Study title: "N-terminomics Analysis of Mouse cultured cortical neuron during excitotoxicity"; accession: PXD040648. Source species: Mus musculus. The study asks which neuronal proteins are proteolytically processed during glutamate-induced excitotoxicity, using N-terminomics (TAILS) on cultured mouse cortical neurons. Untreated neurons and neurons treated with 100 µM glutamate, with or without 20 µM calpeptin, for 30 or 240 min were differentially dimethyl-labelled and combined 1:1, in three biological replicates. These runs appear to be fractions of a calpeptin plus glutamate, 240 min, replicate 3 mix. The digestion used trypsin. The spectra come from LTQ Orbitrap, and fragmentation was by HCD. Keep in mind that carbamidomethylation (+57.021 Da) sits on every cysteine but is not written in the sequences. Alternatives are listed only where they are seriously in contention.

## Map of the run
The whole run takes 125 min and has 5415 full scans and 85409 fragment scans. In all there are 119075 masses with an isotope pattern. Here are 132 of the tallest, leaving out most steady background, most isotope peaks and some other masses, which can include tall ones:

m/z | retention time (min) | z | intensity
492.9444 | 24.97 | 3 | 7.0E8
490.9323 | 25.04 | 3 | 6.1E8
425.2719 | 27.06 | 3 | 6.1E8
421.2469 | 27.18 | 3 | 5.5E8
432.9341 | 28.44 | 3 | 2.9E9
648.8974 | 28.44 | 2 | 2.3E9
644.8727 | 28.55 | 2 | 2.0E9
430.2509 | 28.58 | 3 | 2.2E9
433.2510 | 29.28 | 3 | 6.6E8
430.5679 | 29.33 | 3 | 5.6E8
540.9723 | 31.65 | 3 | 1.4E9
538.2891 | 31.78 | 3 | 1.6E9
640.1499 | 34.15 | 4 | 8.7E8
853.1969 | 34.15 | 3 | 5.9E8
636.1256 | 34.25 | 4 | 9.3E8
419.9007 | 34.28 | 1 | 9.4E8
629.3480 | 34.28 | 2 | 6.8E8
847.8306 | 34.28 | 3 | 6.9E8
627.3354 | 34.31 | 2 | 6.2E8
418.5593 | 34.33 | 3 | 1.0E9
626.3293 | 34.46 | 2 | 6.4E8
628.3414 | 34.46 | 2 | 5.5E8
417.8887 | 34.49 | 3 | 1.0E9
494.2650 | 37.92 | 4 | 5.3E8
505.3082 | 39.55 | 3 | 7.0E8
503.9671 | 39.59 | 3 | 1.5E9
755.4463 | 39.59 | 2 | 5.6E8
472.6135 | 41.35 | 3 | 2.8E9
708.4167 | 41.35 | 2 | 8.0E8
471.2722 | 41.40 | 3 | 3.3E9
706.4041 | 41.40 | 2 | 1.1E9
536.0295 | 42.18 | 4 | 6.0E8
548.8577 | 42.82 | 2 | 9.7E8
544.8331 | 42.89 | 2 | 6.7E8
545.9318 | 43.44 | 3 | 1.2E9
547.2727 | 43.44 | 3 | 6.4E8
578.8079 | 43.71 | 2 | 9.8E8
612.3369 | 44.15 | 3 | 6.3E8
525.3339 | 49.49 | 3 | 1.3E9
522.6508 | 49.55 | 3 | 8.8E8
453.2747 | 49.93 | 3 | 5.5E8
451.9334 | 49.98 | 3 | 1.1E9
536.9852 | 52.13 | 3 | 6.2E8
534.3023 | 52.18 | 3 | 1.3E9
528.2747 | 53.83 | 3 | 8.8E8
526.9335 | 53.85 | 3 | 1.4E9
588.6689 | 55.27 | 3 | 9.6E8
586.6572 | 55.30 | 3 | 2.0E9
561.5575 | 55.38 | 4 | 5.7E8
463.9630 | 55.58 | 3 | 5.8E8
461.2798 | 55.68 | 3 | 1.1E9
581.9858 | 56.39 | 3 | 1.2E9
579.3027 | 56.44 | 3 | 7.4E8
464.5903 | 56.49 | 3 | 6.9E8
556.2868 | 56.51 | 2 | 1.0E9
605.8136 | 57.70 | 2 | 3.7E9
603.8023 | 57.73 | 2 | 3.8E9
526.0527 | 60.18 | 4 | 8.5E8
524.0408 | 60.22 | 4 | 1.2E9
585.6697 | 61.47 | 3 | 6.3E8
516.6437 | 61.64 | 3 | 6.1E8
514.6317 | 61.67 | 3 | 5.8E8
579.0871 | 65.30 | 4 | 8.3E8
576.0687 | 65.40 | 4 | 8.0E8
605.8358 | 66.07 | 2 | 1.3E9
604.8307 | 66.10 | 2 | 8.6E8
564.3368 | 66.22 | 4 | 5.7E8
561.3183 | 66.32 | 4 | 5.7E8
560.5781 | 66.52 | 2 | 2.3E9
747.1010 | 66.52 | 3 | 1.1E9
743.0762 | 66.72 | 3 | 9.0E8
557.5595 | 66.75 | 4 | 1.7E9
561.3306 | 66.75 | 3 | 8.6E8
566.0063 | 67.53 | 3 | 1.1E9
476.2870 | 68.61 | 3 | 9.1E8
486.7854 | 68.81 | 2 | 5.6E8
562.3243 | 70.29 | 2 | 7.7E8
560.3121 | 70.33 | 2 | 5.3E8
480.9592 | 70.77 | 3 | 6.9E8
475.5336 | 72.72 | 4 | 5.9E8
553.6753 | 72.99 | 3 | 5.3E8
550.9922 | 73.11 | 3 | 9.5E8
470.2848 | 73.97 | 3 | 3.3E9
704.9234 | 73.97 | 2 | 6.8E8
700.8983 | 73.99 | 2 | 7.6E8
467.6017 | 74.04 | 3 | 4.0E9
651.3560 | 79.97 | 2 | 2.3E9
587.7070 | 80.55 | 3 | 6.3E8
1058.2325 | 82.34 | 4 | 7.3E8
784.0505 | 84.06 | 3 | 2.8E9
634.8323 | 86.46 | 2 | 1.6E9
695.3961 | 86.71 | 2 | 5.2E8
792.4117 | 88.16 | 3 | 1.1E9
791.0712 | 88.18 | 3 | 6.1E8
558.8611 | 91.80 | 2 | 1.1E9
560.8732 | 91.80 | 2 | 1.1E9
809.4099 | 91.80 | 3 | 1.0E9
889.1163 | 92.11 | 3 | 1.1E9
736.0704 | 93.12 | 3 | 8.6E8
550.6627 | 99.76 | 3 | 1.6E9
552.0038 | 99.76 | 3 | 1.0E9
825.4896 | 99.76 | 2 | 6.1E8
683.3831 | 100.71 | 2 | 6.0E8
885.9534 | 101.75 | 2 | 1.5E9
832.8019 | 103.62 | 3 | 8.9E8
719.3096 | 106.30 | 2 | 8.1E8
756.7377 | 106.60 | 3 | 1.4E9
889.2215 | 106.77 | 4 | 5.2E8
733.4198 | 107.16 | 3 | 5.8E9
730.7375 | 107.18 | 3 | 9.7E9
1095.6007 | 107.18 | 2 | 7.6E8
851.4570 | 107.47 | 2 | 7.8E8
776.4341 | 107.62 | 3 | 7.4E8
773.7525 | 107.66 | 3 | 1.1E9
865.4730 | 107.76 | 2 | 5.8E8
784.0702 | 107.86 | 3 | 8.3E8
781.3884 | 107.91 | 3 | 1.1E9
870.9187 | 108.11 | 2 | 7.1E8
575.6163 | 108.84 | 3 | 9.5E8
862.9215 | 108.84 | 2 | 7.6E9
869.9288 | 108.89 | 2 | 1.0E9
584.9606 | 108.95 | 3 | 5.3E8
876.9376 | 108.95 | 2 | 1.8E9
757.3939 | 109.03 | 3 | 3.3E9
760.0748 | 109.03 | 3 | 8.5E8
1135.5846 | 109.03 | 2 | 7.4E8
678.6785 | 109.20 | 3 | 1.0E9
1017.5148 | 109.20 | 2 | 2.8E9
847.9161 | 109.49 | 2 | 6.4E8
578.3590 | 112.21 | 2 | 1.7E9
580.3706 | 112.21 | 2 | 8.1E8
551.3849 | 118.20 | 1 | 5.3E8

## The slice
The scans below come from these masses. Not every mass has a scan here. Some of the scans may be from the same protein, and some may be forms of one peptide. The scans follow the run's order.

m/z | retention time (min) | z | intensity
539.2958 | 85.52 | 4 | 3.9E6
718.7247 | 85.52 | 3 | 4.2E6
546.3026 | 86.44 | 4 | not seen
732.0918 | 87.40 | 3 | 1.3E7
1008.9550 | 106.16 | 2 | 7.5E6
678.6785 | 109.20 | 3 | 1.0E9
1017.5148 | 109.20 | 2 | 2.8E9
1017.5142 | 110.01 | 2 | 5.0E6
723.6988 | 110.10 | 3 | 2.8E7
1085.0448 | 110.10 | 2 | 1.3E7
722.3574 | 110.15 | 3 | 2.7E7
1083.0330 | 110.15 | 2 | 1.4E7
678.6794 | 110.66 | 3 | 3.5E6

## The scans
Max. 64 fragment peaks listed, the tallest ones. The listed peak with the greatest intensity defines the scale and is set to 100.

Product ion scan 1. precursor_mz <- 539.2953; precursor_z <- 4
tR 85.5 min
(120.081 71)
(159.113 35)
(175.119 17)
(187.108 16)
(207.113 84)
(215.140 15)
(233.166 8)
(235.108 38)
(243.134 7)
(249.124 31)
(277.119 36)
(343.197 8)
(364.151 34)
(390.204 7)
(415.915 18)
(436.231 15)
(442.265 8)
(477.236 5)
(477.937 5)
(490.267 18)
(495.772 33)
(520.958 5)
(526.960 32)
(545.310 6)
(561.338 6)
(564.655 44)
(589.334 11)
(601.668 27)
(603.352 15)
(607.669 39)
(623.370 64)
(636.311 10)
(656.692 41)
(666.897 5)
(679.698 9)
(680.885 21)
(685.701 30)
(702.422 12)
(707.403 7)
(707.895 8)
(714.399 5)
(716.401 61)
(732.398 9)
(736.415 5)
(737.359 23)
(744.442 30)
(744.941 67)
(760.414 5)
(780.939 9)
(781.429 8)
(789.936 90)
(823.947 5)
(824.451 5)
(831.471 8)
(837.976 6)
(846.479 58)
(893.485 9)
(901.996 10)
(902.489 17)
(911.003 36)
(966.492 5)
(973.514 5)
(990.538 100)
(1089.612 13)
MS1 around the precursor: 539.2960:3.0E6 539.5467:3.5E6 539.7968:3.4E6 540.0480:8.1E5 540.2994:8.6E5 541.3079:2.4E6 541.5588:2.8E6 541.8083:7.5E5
Best hit: VSFELFADK[+28.0313]VPK[+28.0313]TAENFR [90%]
Matched peaks: immonium F at 120.081, a2 at 159.113, y1 at 175.119, b2 at 187.108, int SF-CO at 207.113, int EL-CO at 215.140, int SF at 235.108, int EL at 243.134, int FE-CO at 249.124, int FE at 277.119, int ADK[+28.0313] at 343.197, int SFE at 364.151, int FEL at 390.204, y10^3 at 415.915, y3 at 436.231, int ADK[+28.0313]V at 442.265, int SFEL at 477.236, y12^3 at 477.937, int FADK[+28.0313] at 490.267, y8^2 at 495.772, y13^3 at 526.960, y9^2 at 545.310, y14^3 at 564.655, y15^3 at 607.669, y10^2 at 623.370, y5 at 636.311, y16^3 at 656.692, y11^2 at 680.885, y17^3 at 685.701, y12-H2O^2 at 707.403, y12-NH3^2 at 707.895, y12^2 at 716.401, y6 at 737.359, y13-H2O^2 at 780.939, y13-NH3^2 at 781.429, y13^2 at 789.936, y14^2 at 846.479, y7 at 893.485, y15-H2O^2 at 901.996, y15-NH3^2 at 902.489, y15^2 at 911.003, y8-NH3 at 973.514, y8 at 990.538, y9 at 1089.612

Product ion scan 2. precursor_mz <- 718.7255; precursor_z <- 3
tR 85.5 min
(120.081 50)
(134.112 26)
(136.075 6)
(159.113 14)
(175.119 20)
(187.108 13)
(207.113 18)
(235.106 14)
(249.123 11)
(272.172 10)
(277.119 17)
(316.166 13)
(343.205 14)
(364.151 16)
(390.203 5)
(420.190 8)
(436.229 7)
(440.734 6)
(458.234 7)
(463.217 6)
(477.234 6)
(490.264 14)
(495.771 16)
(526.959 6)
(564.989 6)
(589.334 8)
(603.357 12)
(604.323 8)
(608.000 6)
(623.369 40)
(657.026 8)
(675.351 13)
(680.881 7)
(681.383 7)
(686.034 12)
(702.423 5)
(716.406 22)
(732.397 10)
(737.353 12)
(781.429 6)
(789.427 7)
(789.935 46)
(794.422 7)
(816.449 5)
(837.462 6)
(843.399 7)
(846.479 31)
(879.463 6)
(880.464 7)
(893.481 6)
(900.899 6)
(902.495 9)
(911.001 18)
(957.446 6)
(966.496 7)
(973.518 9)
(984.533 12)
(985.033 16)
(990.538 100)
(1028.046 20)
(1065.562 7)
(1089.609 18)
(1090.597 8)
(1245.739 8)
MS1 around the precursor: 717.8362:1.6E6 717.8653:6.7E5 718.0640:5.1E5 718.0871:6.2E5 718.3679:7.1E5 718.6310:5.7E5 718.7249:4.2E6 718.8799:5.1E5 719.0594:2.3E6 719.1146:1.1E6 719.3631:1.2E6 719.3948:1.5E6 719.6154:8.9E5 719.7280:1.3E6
Same neutral mass as scan 1, in a different charge state and at about the same time. Shared peaks include that scan's y8^2, y9, y10^2, y11^2, y12^2, y13^2, y14^2 and y15^2.
Best hit: VSFELFADK[+28.0313]VPK[+28.0313]TAENFR [90%]
Matched peaks: immonium F at 120.081, a2 at 159.113, y1 at 175.119, b2 at 187.108, int SF-CO at 207.113, int SF at 235.106, int FE-CO at 249.123, int FE at 277.119, b3-H2O at 316.166, int SFE at 364.151, int FEL at 390.203, y3 at 436.229, b4 at 463.217, int SFEL at 477.234, int FADK[+28.0313] at 490.264, y8^2 at 495.771, y10^2 at 623.369, y11^2 at 680.881, y11^2 13C at 681.383, y12^2 at 716.406, y6 at 737.353, y13-NH3^2 at 781.429, y13^2 at 789.935, b7 at 794.422, y14-H2O^2 at 837.462, y14^2 at 846.479, y7 at 893.481, y15-NH3^2 at 902.495, y15^2 at 911.001, y8-NH3 at 973.518, y16^2 at 984.533, y16^2 13C at 985.033, y8 at 990.538, y17^2 at 1028.046, b9 at 1065.562, y9 at 1089.609, y10 at 1245.739

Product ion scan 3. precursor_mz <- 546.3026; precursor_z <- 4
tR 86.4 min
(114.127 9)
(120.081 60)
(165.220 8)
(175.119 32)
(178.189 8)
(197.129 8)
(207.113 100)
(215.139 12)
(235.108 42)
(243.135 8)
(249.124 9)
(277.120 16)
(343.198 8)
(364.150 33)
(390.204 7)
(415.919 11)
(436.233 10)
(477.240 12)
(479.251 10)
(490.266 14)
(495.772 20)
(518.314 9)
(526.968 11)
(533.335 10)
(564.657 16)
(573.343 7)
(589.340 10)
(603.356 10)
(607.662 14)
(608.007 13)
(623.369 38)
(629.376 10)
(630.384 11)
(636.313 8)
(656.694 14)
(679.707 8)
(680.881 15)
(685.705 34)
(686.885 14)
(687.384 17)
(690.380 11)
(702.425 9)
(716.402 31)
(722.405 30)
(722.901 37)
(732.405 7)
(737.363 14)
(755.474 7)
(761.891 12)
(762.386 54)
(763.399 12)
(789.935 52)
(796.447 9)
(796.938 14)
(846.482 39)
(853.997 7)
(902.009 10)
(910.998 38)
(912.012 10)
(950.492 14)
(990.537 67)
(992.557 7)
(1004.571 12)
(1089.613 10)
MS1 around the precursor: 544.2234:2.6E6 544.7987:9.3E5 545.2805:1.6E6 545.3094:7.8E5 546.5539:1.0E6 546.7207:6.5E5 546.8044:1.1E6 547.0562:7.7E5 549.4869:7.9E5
Against scan 2, the neutral mass is about 28.03 Da heavier. The peaks in common include that scan's y8^2, y9, y10^2, y11^2, y12^2, y13^2, y14^2 and y15^2. Shifted by that mass: scan 2's b2 to 215.139.
Best hit: [+28.0313]-VSFELFADK[+28.0313]VPK[+28.0313]TAENFR [90%]
Matched peaks: immonium F at 120.081, y1 at 175.119, b2-H2O at 197.129, int SF-CO at 207.113, b2 at 215.139, int SF at 235.108, int EL at 243.135, int FE-CO at 249.124, int FE at 277.120, int ADK[+28.0313] at 343.198, int SFE at 364.150, int FEL at 390.204, y10^3 at 415.919, y3 at 436.233, int FADK[+28.0313] at 490.266, y8^2 at 495.772, y13^3 at 526.968, y14^3 at 564.657, y15^3 at 607.662, y10^2 at 623.369, y5 at 636.313, y16^3 at 656.694, y11^2 at 680.881, y17^3 at 685.705, y12^2 at 716.402, y6 at 737.363, y13^2 at 789.935, y14^2 at 846.482, y15-H2O^2 at 902.009, y15^2 at 910.998, y8 at 990.537, y9 at 1089.613

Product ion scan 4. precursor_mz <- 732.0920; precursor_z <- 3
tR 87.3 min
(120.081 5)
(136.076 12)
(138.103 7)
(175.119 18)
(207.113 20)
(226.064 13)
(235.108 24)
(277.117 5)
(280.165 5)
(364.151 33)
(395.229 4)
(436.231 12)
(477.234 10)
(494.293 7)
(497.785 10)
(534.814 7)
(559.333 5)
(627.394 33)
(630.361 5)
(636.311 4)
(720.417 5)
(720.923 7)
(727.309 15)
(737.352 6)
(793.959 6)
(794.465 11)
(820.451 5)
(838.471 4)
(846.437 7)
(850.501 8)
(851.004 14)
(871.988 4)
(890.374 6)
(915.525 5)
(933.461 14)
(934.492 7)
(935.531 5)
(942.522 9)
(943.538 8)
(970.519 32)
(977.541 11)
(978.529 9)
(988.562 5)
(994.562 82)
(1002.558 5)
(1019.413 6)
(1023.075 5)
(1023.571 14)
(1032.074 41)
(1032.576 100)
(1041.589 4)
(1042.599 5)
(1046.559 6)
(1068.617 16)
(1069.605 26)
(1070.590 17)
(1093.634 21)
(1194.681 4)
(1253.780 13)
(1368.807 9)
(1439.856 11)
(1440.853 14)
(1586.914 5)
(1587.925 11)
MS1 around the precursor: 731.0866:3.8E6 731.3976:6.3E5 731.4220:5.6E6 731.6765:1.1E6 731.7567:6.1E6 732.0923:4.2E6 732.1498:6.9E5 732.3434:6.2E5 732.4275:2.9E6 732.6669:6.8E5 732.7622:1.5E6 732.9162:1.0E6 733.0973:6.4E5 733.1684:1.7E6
Compared with scan 3, this peptide measures about 12.07 Da heavier. Shared peaks include that scan's y1, y3, y5 and y6.
Best hit: [+32.0564]-VSFELFADK[+32.0564]VPK[+32.0564]TAENFR [90%]
Matched peaks: immonium F at 120.081, y1 at 175.119, int SFE at 364.151, y3 at 436.231, int SFEL at 477.234, int FADK[+32.0564] at 494.293, y8^2 at 497.785, y10^2 at 627.394, y5 at 636.311, y6 at 737.352, y13^2 at 793.959, y13^2 13C at 794.465, y14^2 at 850.501, y14^2 13C at 851.004, y8-NH3 at 977.541, y16^2 at 988.562, y8 at 994.562, y17-H2O^2 at 1023.075, y17-NH3^2 at 1023.571, y17^2 at 1032.074, y17^2 13C at 1032.576, y9 at 1093.634, y10 at 1253.780, y11 at 1368.807, y12 at 1439.856, y12 13C at 1440.853, y13 at 1586.914

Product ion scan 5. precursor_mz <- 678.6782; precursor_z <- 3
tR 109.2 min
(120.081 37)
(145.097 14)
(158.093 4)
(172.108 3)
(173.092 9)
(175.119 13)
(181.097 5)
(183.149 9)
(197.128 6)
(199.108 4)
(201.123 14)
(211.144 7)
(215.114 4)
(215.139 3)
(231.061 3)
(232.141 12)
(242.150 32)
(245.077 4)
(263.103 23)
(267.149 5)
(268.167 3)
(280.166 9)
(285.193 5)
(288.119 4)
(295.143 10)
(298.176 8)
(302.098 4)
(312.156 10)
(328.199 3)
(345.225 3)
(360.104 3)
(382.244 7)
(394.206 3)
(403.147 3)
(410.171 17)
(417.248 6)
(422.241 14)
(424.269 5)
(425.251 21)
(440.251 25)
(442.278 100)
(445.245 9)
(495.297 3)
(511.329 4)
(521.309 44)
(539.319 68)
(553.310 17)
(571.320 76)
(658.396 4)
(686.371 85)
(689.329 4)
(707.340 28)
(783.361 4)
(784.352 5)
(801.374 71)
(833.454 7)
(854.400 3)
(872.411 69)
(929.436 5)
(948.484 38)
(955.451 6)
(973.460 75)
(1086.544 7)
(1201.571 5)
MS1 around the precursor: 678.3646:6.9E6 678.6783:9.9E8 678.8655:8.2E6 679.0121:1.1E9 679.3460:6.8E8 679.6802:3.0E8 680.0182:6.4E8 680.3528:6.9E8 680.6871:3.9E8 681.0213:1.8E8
Best hit: [+28.0313]-VNPTVFFDITADDEPLGR [90%]
Matched peaks: immonium F at 120.081, int TA-CO at 145.097, y1-NH3 at 158.093, int TA at 173.092, y1 at 175.119, int PT-H2O at 181.097, int PL-CO at 183.149, int IT-H2O at 197.128, int PT at 199.108, int TV at 201.123, int PL at 211.144, y2-NH3 at 215.114, int IT at 215.139, int DD at 231.061, y2 at 232.141, b2 at 242.150, int DE at 245.077, int FD at 263.103, int FF-CO at 267.149, int PLG at 268.167, int PTV-H2O at 280.166, int TAD at 288.119, int FF at 295.143, int PTV at 298.176, int ADD at 302.098, y3-NH3 at 328.199, y3 at 345.225, int DDE at 360.104, int TADD at 403.147, int FFD at 410.171, b4-H2O at 422.241, y4-H2O at 424.269, y4-NH3 at 425.251, b4 at 440.251, y4 at 442.278, int PTVF at 445.245, b5-H2O at 521.309, b5 at 539.319, y5-H2O at 553.310, y5 at 571.320, int PTVFFD at 707.340, y7-H2O at 783.361, y7-NH3 at 784.352, y7 at 801.374, b7 at 833.454, y8-H2O at 854.400, y8 at 872.411, b8 at 948.484, y9-H2O at 955.451, y9 at 973.460, y10 at 1086.544, y11 at 1201.571

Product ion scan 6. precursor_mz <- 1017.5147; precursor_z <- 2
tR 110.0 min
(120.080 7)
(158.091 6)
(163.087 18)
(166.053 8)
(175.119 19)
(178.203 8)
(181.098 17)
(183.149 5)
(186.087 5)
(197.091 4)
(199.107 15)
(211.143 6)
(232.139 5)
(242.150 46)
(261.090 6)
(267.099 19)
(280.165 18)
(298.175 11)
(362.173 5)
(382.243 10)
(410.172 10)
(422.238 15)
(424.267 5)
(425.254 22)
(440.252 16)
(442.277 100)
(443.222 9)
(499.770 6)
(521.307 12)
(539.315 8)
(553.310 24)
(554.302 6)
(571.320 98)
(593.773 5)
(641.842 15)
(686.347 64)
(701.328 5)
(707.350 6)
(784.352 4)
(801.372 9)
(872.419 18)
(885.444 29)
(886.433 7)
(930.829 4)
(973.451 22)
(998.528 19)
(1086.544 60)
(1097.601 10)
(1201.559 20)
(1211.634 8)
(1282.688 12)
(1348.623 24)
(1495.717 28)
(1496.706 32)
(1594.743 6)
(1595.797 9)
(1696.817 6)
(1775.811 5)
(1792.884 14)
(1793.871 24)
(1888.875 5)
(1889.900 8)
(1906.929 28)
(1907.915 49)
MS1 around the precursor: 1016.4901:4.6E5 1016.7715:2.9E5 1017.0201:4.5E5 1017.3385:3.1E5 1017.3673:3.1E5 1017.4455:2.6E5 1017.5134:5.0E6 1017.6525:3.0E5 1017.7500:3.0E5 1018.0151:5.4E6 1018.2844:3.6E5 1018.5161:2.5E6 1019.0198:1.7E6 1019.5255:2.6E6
The same neutral mass as scan 5, at another charge. Recurring here: scan 5's y2, y4, y5, y7, y8, y9, y10 and y11.
Best hit: [+28.0313]-VNPTVFFDITADDEPLGR [90%]
Matched peaks: immonium F at 120.080, y1-NH3 at 158.091, y1 at 175.119, int PT-H2O at 181.098, int PL-CO at 183.149, int PT at 199.107, int PL at 211.143, y2 at 232.139, b2 at 242.150, int PTV-H2O at 280.165, int PTV at 298.175, int FFD at 410.172, b4-H2O at 422.238, y4-H2O at 424.267, y4-NH3 at 425.254, b4 at 440.252, y4 at 442.277, b5-H2O at 521.307, b5 at 539.315, y5-H2O at 553.310, y5-NH3 at 554.302, y5 at 571.320, y6 at 686.347, y7-NH3 at 784.352, y7 at 801.372, y8 at 872.419, y9 at 973.451, y10 at 1086.544, y11 at 1201.559, y12 at 1348.623, y13 at 1495.717, y14 at 1594.743, y16 at 1792.884, y17-H2O at 1888.875, y17-NH3 at 1889.900, y17 at 1906.929

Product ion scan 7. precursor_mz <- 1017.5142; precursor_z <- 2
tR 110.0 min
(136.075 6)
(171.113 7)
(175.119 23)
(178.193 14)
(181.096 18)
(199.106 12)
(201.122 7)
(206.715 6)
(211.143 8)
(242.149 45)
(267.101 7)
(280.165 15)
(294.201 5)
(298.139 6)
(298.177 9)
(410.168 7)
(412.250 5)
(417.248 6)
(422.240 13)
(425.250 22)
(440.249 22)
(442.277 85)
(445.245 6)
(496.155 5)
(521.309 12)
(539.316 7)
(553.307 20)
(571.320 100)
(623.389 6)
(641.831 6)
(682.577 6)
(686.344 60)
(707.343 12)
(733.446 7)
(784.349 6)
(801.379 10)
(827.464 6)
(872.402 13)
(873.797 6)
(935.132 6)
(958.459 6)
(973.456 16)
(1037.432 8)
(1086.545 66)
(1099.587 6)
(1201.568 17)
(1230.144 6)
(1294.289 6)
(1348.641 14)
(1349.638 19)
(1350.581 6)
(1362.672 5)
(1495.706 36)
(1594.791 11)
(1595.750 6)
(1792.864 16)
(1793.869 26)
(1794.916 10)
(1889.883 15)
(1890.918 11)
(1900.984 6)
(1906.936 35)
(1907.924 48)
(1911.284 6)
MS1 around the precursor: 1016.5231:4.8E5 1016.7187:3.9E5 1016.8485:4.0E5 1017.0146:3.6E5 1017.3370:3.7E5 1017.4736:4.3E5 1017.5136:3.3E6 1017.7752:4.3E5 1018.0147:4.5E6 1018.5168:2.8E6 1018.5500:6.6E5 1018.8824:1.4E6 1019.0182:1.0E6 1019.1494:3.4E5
The same precursor as scan 6 and at about the same time. Recurring here: that scan's y8, y9, y10, y11, y12, y13, y16 and y17.
Best hit: [+28.0313]-VNPTVFFDITADDEPLGR [90%]
Matched peaks: int LG at 171.113, y1 at 175.119, int PT-H2O at 181.096, int PT at 199.106, int TV at 201.122, int PL at 211.143, b2 at 242.149, int PTV-H2O at 280.165, int PTV at 298.177, int FFD at 410.168, b4-H2O at 422.240, y4-NH3 at 425.250, b4 at 440.249, y4 at 442.277, int PTVF at 445.245, b5-H2O at 521.309, b5 at 539.316, y5-H2O at 553.307, y5 at 571.320, y6 at 686.344, int PTVFFD at 707.343, y7-NH3 at 784.349, y7 at 801.379, y8 at 872.402, y9 at 973.456, y10 at 1086.545, y11 at 1201.568, y12 at 1348.641, y12 13C at 1349.638, y13 at 1495.706, y14 at 1594.791, y16 at 1792.864, y16 13C at 1793.869, y17-NH3 at 1889.883, y17 at 1906.936, y17 13C at 1907.924

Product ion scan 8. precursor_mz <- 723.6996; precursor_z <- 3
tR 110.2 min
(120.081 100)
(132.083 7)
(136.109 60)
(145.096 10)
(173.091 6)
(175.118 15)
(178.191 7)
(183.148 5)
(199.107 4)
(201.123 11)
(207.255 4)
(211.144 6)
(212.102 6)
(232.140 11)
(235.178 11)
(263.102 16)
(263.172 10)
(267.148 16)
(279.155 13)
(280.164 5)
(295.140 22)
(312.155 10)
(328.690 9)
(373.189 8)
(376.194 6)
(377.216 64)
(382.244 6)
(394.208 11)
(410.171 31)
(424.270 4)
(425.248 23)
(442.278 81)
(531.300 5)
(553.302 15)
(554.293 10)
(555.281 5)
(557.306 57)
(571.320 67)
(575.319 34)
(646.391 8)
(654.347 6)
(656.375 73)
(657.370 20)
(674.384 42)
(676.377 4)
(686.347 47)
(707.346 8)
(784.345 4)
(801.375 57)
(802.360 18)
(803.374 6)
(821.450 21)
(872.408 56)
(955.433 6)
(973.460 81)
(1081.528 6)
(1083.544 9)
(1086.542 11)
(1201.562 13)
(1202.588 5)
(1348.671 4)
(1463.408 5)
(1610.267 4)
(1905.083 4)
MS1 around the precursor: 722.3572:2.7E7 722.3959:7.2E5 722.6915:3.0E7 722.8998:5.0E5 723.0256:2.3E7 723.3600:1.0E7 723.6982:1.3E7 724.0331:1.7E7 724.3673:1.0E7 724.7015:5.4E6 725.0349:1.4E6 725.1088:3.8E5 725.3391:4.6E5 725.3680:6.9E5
Against scan 6, this peptide measures about 135.06 Da heavier. Recurring here: scan 6's y4, y5, y6, y7, y8, y9, y10 and y11. Shifted by that mass: that scan's b2 to 377.216 (b3 here), b4 to 575.319 (b5 here), b5 to 674.384 (b6 here).
Best hit: [+32.0564]-MVNPTVFFDITADDEPLGR [90%]
Matched peaks: immonium F at 120.081, a1 at 136.109, int TA-CO at 145.096, int TA at 173.091, y1 at 175.118, int PL-CO at 183.148, int PT at 199.107, int TV at 201.123, int PL at 211.144, int NP at 212.102, y2 at 232.140, a2 at 235.178, int FD at 263.102, b2 at 263.172, b3 at 377.216, int FFD at 410.171, y4-H2O at 424.270, y4-NH3 at 425.248, y4 at 442.278, y5-H2O at 553.302, y5-NH3 at 554.293, b5-H2O at 557.306, y5 at 571.320, b5 at 575.319, a6 at 646.391, b6-H2O at 656.375, b6 at 674.384, y6 at 686.347, y7-NH3 at 784.345, y7 at 801.375, b7 at 821.450, y8 at 872.408, y9-H2O at 955.433, y9 at 973.460, b9 at 1083.544, y10 at 1086.542, y11 at 1201.562

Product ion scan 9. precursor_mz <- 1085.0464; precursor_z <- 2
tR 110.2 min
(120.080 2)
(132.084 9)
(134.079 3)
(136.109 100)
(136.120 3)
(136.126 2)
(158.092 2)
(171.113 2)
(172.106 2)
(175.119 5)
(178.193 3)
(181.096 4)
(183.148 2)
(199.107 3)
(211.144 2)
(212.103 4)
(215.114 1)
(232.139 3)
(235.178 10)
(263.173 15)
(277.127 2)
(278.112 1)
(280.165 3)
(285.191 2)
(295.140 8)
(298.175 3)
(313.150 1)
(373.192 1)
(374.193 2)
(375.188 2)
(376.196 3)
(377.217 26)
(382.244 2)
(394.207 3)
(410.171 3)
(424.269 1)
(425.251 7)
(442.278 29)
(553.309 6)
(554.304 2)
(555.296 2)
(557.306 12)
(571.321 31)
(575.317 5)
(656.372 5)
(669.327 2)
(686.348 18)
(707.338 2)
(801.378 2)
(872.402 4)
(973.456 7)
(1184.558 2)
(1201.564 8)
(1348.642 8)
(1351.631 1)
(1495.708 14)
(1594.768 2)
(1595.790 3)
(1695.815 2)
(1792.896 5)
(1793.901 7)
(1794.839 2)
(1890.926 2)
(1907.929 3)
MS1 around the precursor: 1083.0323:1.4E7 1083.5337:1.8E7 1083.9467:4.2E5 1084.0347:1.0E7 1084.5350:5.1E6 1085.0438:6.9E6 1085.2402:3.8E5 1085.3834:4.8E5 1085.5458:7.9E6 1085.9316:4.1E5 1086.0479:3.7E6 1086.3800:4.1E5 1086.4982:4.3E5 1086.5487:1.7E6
The same neutral mass as scan 8, at another charge and at about the same time. Recurring here: that scan's y2, y4, y5, y6, y7, y8, y9 and y11.
Best hit: [+32.0564]-MVNPTVFFDITADDEPLGR [90%]
Matched peaks: immonium F at 120.080, a1 at 136.109, y1-NH3 at 158.092, int LG at 171.113, y1 at 175.119, int PT-H2O at 181.096, int PL-CO at 183.148, int PT at 199.107, int PL at 211.144, int NP at 212.103, y2-NH3 at 215.114, y2 at 232.139, a2 at 235.178, b2 at 263.173, int PTV-H2O at 280.165, int NPT-H2O at 295.140, int PTV at 298.175, int NPT at 313.150, b3 at 377.217, int FFD at 410.171, y4-H2O at 424.269, y4-NH3 at 425.251, y4 at 442.278, y5-H2O at 553.309, y5-NH3 at 554.304, b5-H2O at 557.306, y5 at 571.321, b5 at 575.317, b6-H2O at 656.372, y6-NH3 at 669.327, y6 at 686.348, int PTVFFD at 707.338, y7 at 801.378, y8 at 872.402, y9 at 973.456, y11-NH3 at 1184.558, y11 at 1201.564, y12 at 1348.642, y13 at 1495.708, y14 at 1594.768, y15 at 1695.815, y16 at 1792.896, y16 13C at 1793.901

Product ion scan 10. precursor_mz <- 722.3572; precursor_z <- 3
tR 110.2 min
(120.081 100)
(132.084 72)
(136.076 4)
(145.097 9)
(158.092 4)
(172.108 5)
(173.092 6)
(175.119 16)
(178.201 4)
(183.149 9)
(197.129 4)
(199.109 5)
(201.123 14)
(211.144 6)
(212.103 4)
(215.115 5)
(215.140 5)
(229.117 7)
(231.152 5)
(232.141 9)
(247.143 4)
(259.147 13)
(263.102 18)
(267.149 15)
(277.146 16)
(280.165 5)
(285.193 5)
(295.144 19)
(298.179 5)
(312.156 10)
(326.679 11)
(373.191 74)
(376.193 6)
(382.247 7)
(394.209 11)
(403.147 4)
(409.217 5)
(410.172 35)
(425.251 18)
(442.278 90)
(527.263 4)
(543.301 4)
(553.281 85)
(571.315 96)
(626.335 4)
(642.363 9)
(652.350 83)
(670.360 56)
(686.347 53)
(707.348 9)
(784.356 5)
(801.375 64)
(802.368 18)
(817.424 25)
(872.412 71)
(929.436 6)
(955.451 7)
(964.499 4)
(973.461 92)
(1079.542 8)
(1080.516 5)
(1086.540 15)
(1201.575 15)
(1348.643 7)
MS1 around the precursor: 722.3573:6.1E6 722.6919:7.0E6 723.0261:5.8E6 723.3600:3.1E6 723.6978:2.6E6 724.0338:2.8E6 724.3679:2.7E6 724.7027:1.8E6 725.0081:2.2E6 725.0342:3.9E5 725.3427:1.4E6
Against scan 6, this peptide measures about 131.03 Da heavier. Recurring here: scan 6's y5, y6, y7, y8, y9, y10, y11 and y12. Moved by the same mass: scan 6's b2 to 373.191 (b3 here), b5 to 670.360 (b6 here).
Best hit: [+28.0313]-MVNPTVFFDITADDEPLGR [90%]
Matched peaks: immonium F at 120.081, a1 at 132.084, int TA-CO at 145.097, y1-NH3 at 158.092, int TA at 173.092, y1 at 175.119, int PL-CO at 183.149, int IT-H2O at 197.129, int PT at 199.109, int TV at 201.123, int PL at 211.144, int NP at 212.103, y2-NH3 at 215.115, int IT at 215.140, int DI at 229.117, a2 at 231.152, y2 at 232.141, int VF at 247.143, b2 at 259.147, int FD at 263.102, int FF-CO at 267.149, int PTV-H2O at 280.165, int FF at 295.144, int PTV at 298.179, b3 at 373.191, int TADD at 403.147, int FFD at 410.172, y4-NH3 at 425.251, y4 at 442.278, b5-H2O at 553.281, y5 at 571.315, a6 at 642.363, b6-H2O at 652.350, b6 at 670.360, y6 at 686.347, y7 at 801.375, b7 at 817.424, y8 at 872.412, y9-H2O at 955.451, b8 at 964.499, y9 at 973.461, y10 at 1086.540, y11 at 1201.575, y12 at 1348.643

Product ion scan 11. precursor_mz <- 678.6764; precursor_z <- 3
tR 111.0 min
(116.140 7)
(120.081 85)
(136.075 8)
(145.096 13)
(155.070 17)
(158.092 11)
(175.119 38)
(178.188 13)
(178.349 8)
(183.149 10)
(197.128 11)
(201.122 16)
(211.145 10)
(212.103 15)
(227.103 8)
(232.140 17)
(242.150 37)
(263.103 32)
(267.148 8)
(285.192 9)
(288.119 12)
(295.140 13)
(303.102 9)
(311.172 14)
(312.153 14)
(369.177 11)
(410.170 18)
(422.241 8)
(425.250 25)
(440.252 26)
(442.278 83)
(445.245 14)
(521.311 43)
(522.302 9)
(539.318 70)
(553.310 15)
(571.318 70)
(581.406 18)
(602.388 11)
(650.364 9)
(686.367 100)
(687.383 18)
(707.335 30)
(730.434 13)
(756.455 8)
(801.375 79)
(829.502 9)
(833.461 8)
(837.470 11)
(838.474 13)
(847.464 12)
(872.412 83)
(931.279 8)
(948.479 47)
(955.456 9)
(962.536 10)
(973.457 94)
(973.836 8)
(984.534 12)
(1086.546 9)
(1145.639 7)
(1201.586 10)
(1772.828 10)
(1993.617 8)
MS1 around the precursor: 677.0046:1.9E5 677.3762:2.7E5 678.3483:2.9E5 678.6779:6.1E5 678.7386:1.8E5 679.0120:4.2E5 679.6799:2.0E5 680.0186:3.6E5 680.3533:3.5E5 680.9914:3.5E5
Same precursor as scan 5, but 2 min later. Recurring here: scan 5's y2, y4, y5, y7, y8, y9, y10 and y11.
Best hit: [+28.0313]-VNPTVFFDITADDEPLGR [90%]
Matched peaks: immonium F at 120.081, y1-NH3 at 158.092, y1 at 175.119, int PL-CO at 183.149, int TV at 201.122, int PL at 211.145, int NP at 212.103, int EP at 227.103, y2 at 232.140, b2 at 242.150, int FD at 263.103, int TAD at 288.119, int FFD at 410.170, b4-H2O at 422.241, y4-NH3 at 425.250, b4 at 440.252, y4 at 442.278, int PTVF at 445.245, b5-H2O at 521.311, b5 at 539.318, y5-H2O at 553.310, y5 at 571.318, y7 at 801.375, b7 at 833.461, y8 at 872.412, b8 at 948.479, y9-H2O at 955.456, y9 at 973.457, y10 at 1086.546, y11 at 1201.586

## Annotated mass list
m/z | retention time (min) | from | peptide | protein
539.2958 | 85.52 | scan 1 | VSFELFADK[+28.0313]VPK[+28.0313]TAENFR | Ppia
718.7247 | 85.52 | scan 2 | VSFELFADK[+28.0313]VPK[+28.0313]TAENFR | Ppia
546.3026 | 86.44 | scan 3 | [+28.0313]-VSFELFADK[+28.0313]VPK[+28.0313]TAENFR | Ppia
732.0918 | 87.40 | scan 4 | [+32.0564]-VSFELFADK[+32.0564]VPK[+32.0564]TAENFR | Ppia
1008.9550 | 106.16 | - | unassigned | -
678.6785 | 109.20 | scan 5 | [+28.0313]-VNPTVFFDITADDEPLGR | Ppia
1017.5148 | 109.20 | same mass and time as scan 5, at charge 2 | [+28.0313]-VNPTVFFDITADDEPLGR | Ppia
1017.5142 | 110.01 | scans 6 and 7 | [+28.0313]-VNPTVFFDITADDEPLGR | Ppia
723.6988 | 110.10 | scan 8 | [+32.0564]-MVNPTVFFDITADDEPLGR | Ppia
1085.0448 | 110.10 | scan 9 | [+32.0564]-MVNPTVFFDITADDEPLGR | Ppia
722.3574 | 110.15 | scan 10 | [+28.0313]-MVNPTVFFDITADDEPLGR | Ppia
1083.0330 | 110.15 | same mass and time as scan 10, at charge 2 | [+28.0313]-MVNPTVFFDITADDEPLGR | Ppia
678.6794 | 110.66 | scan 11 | [+28.0313]-VNPTVFFDITADDEPLGR | Ppia

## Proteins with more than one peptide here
- Scans 1, 2, 3, 4, 5, 6, 7, 8, 9, 10 and 11: 3 peptides of Peptidyl-prolyl cis-trans isomerase A (Ppia, P17742). These scans cover residues 1-37 of its 164 residues.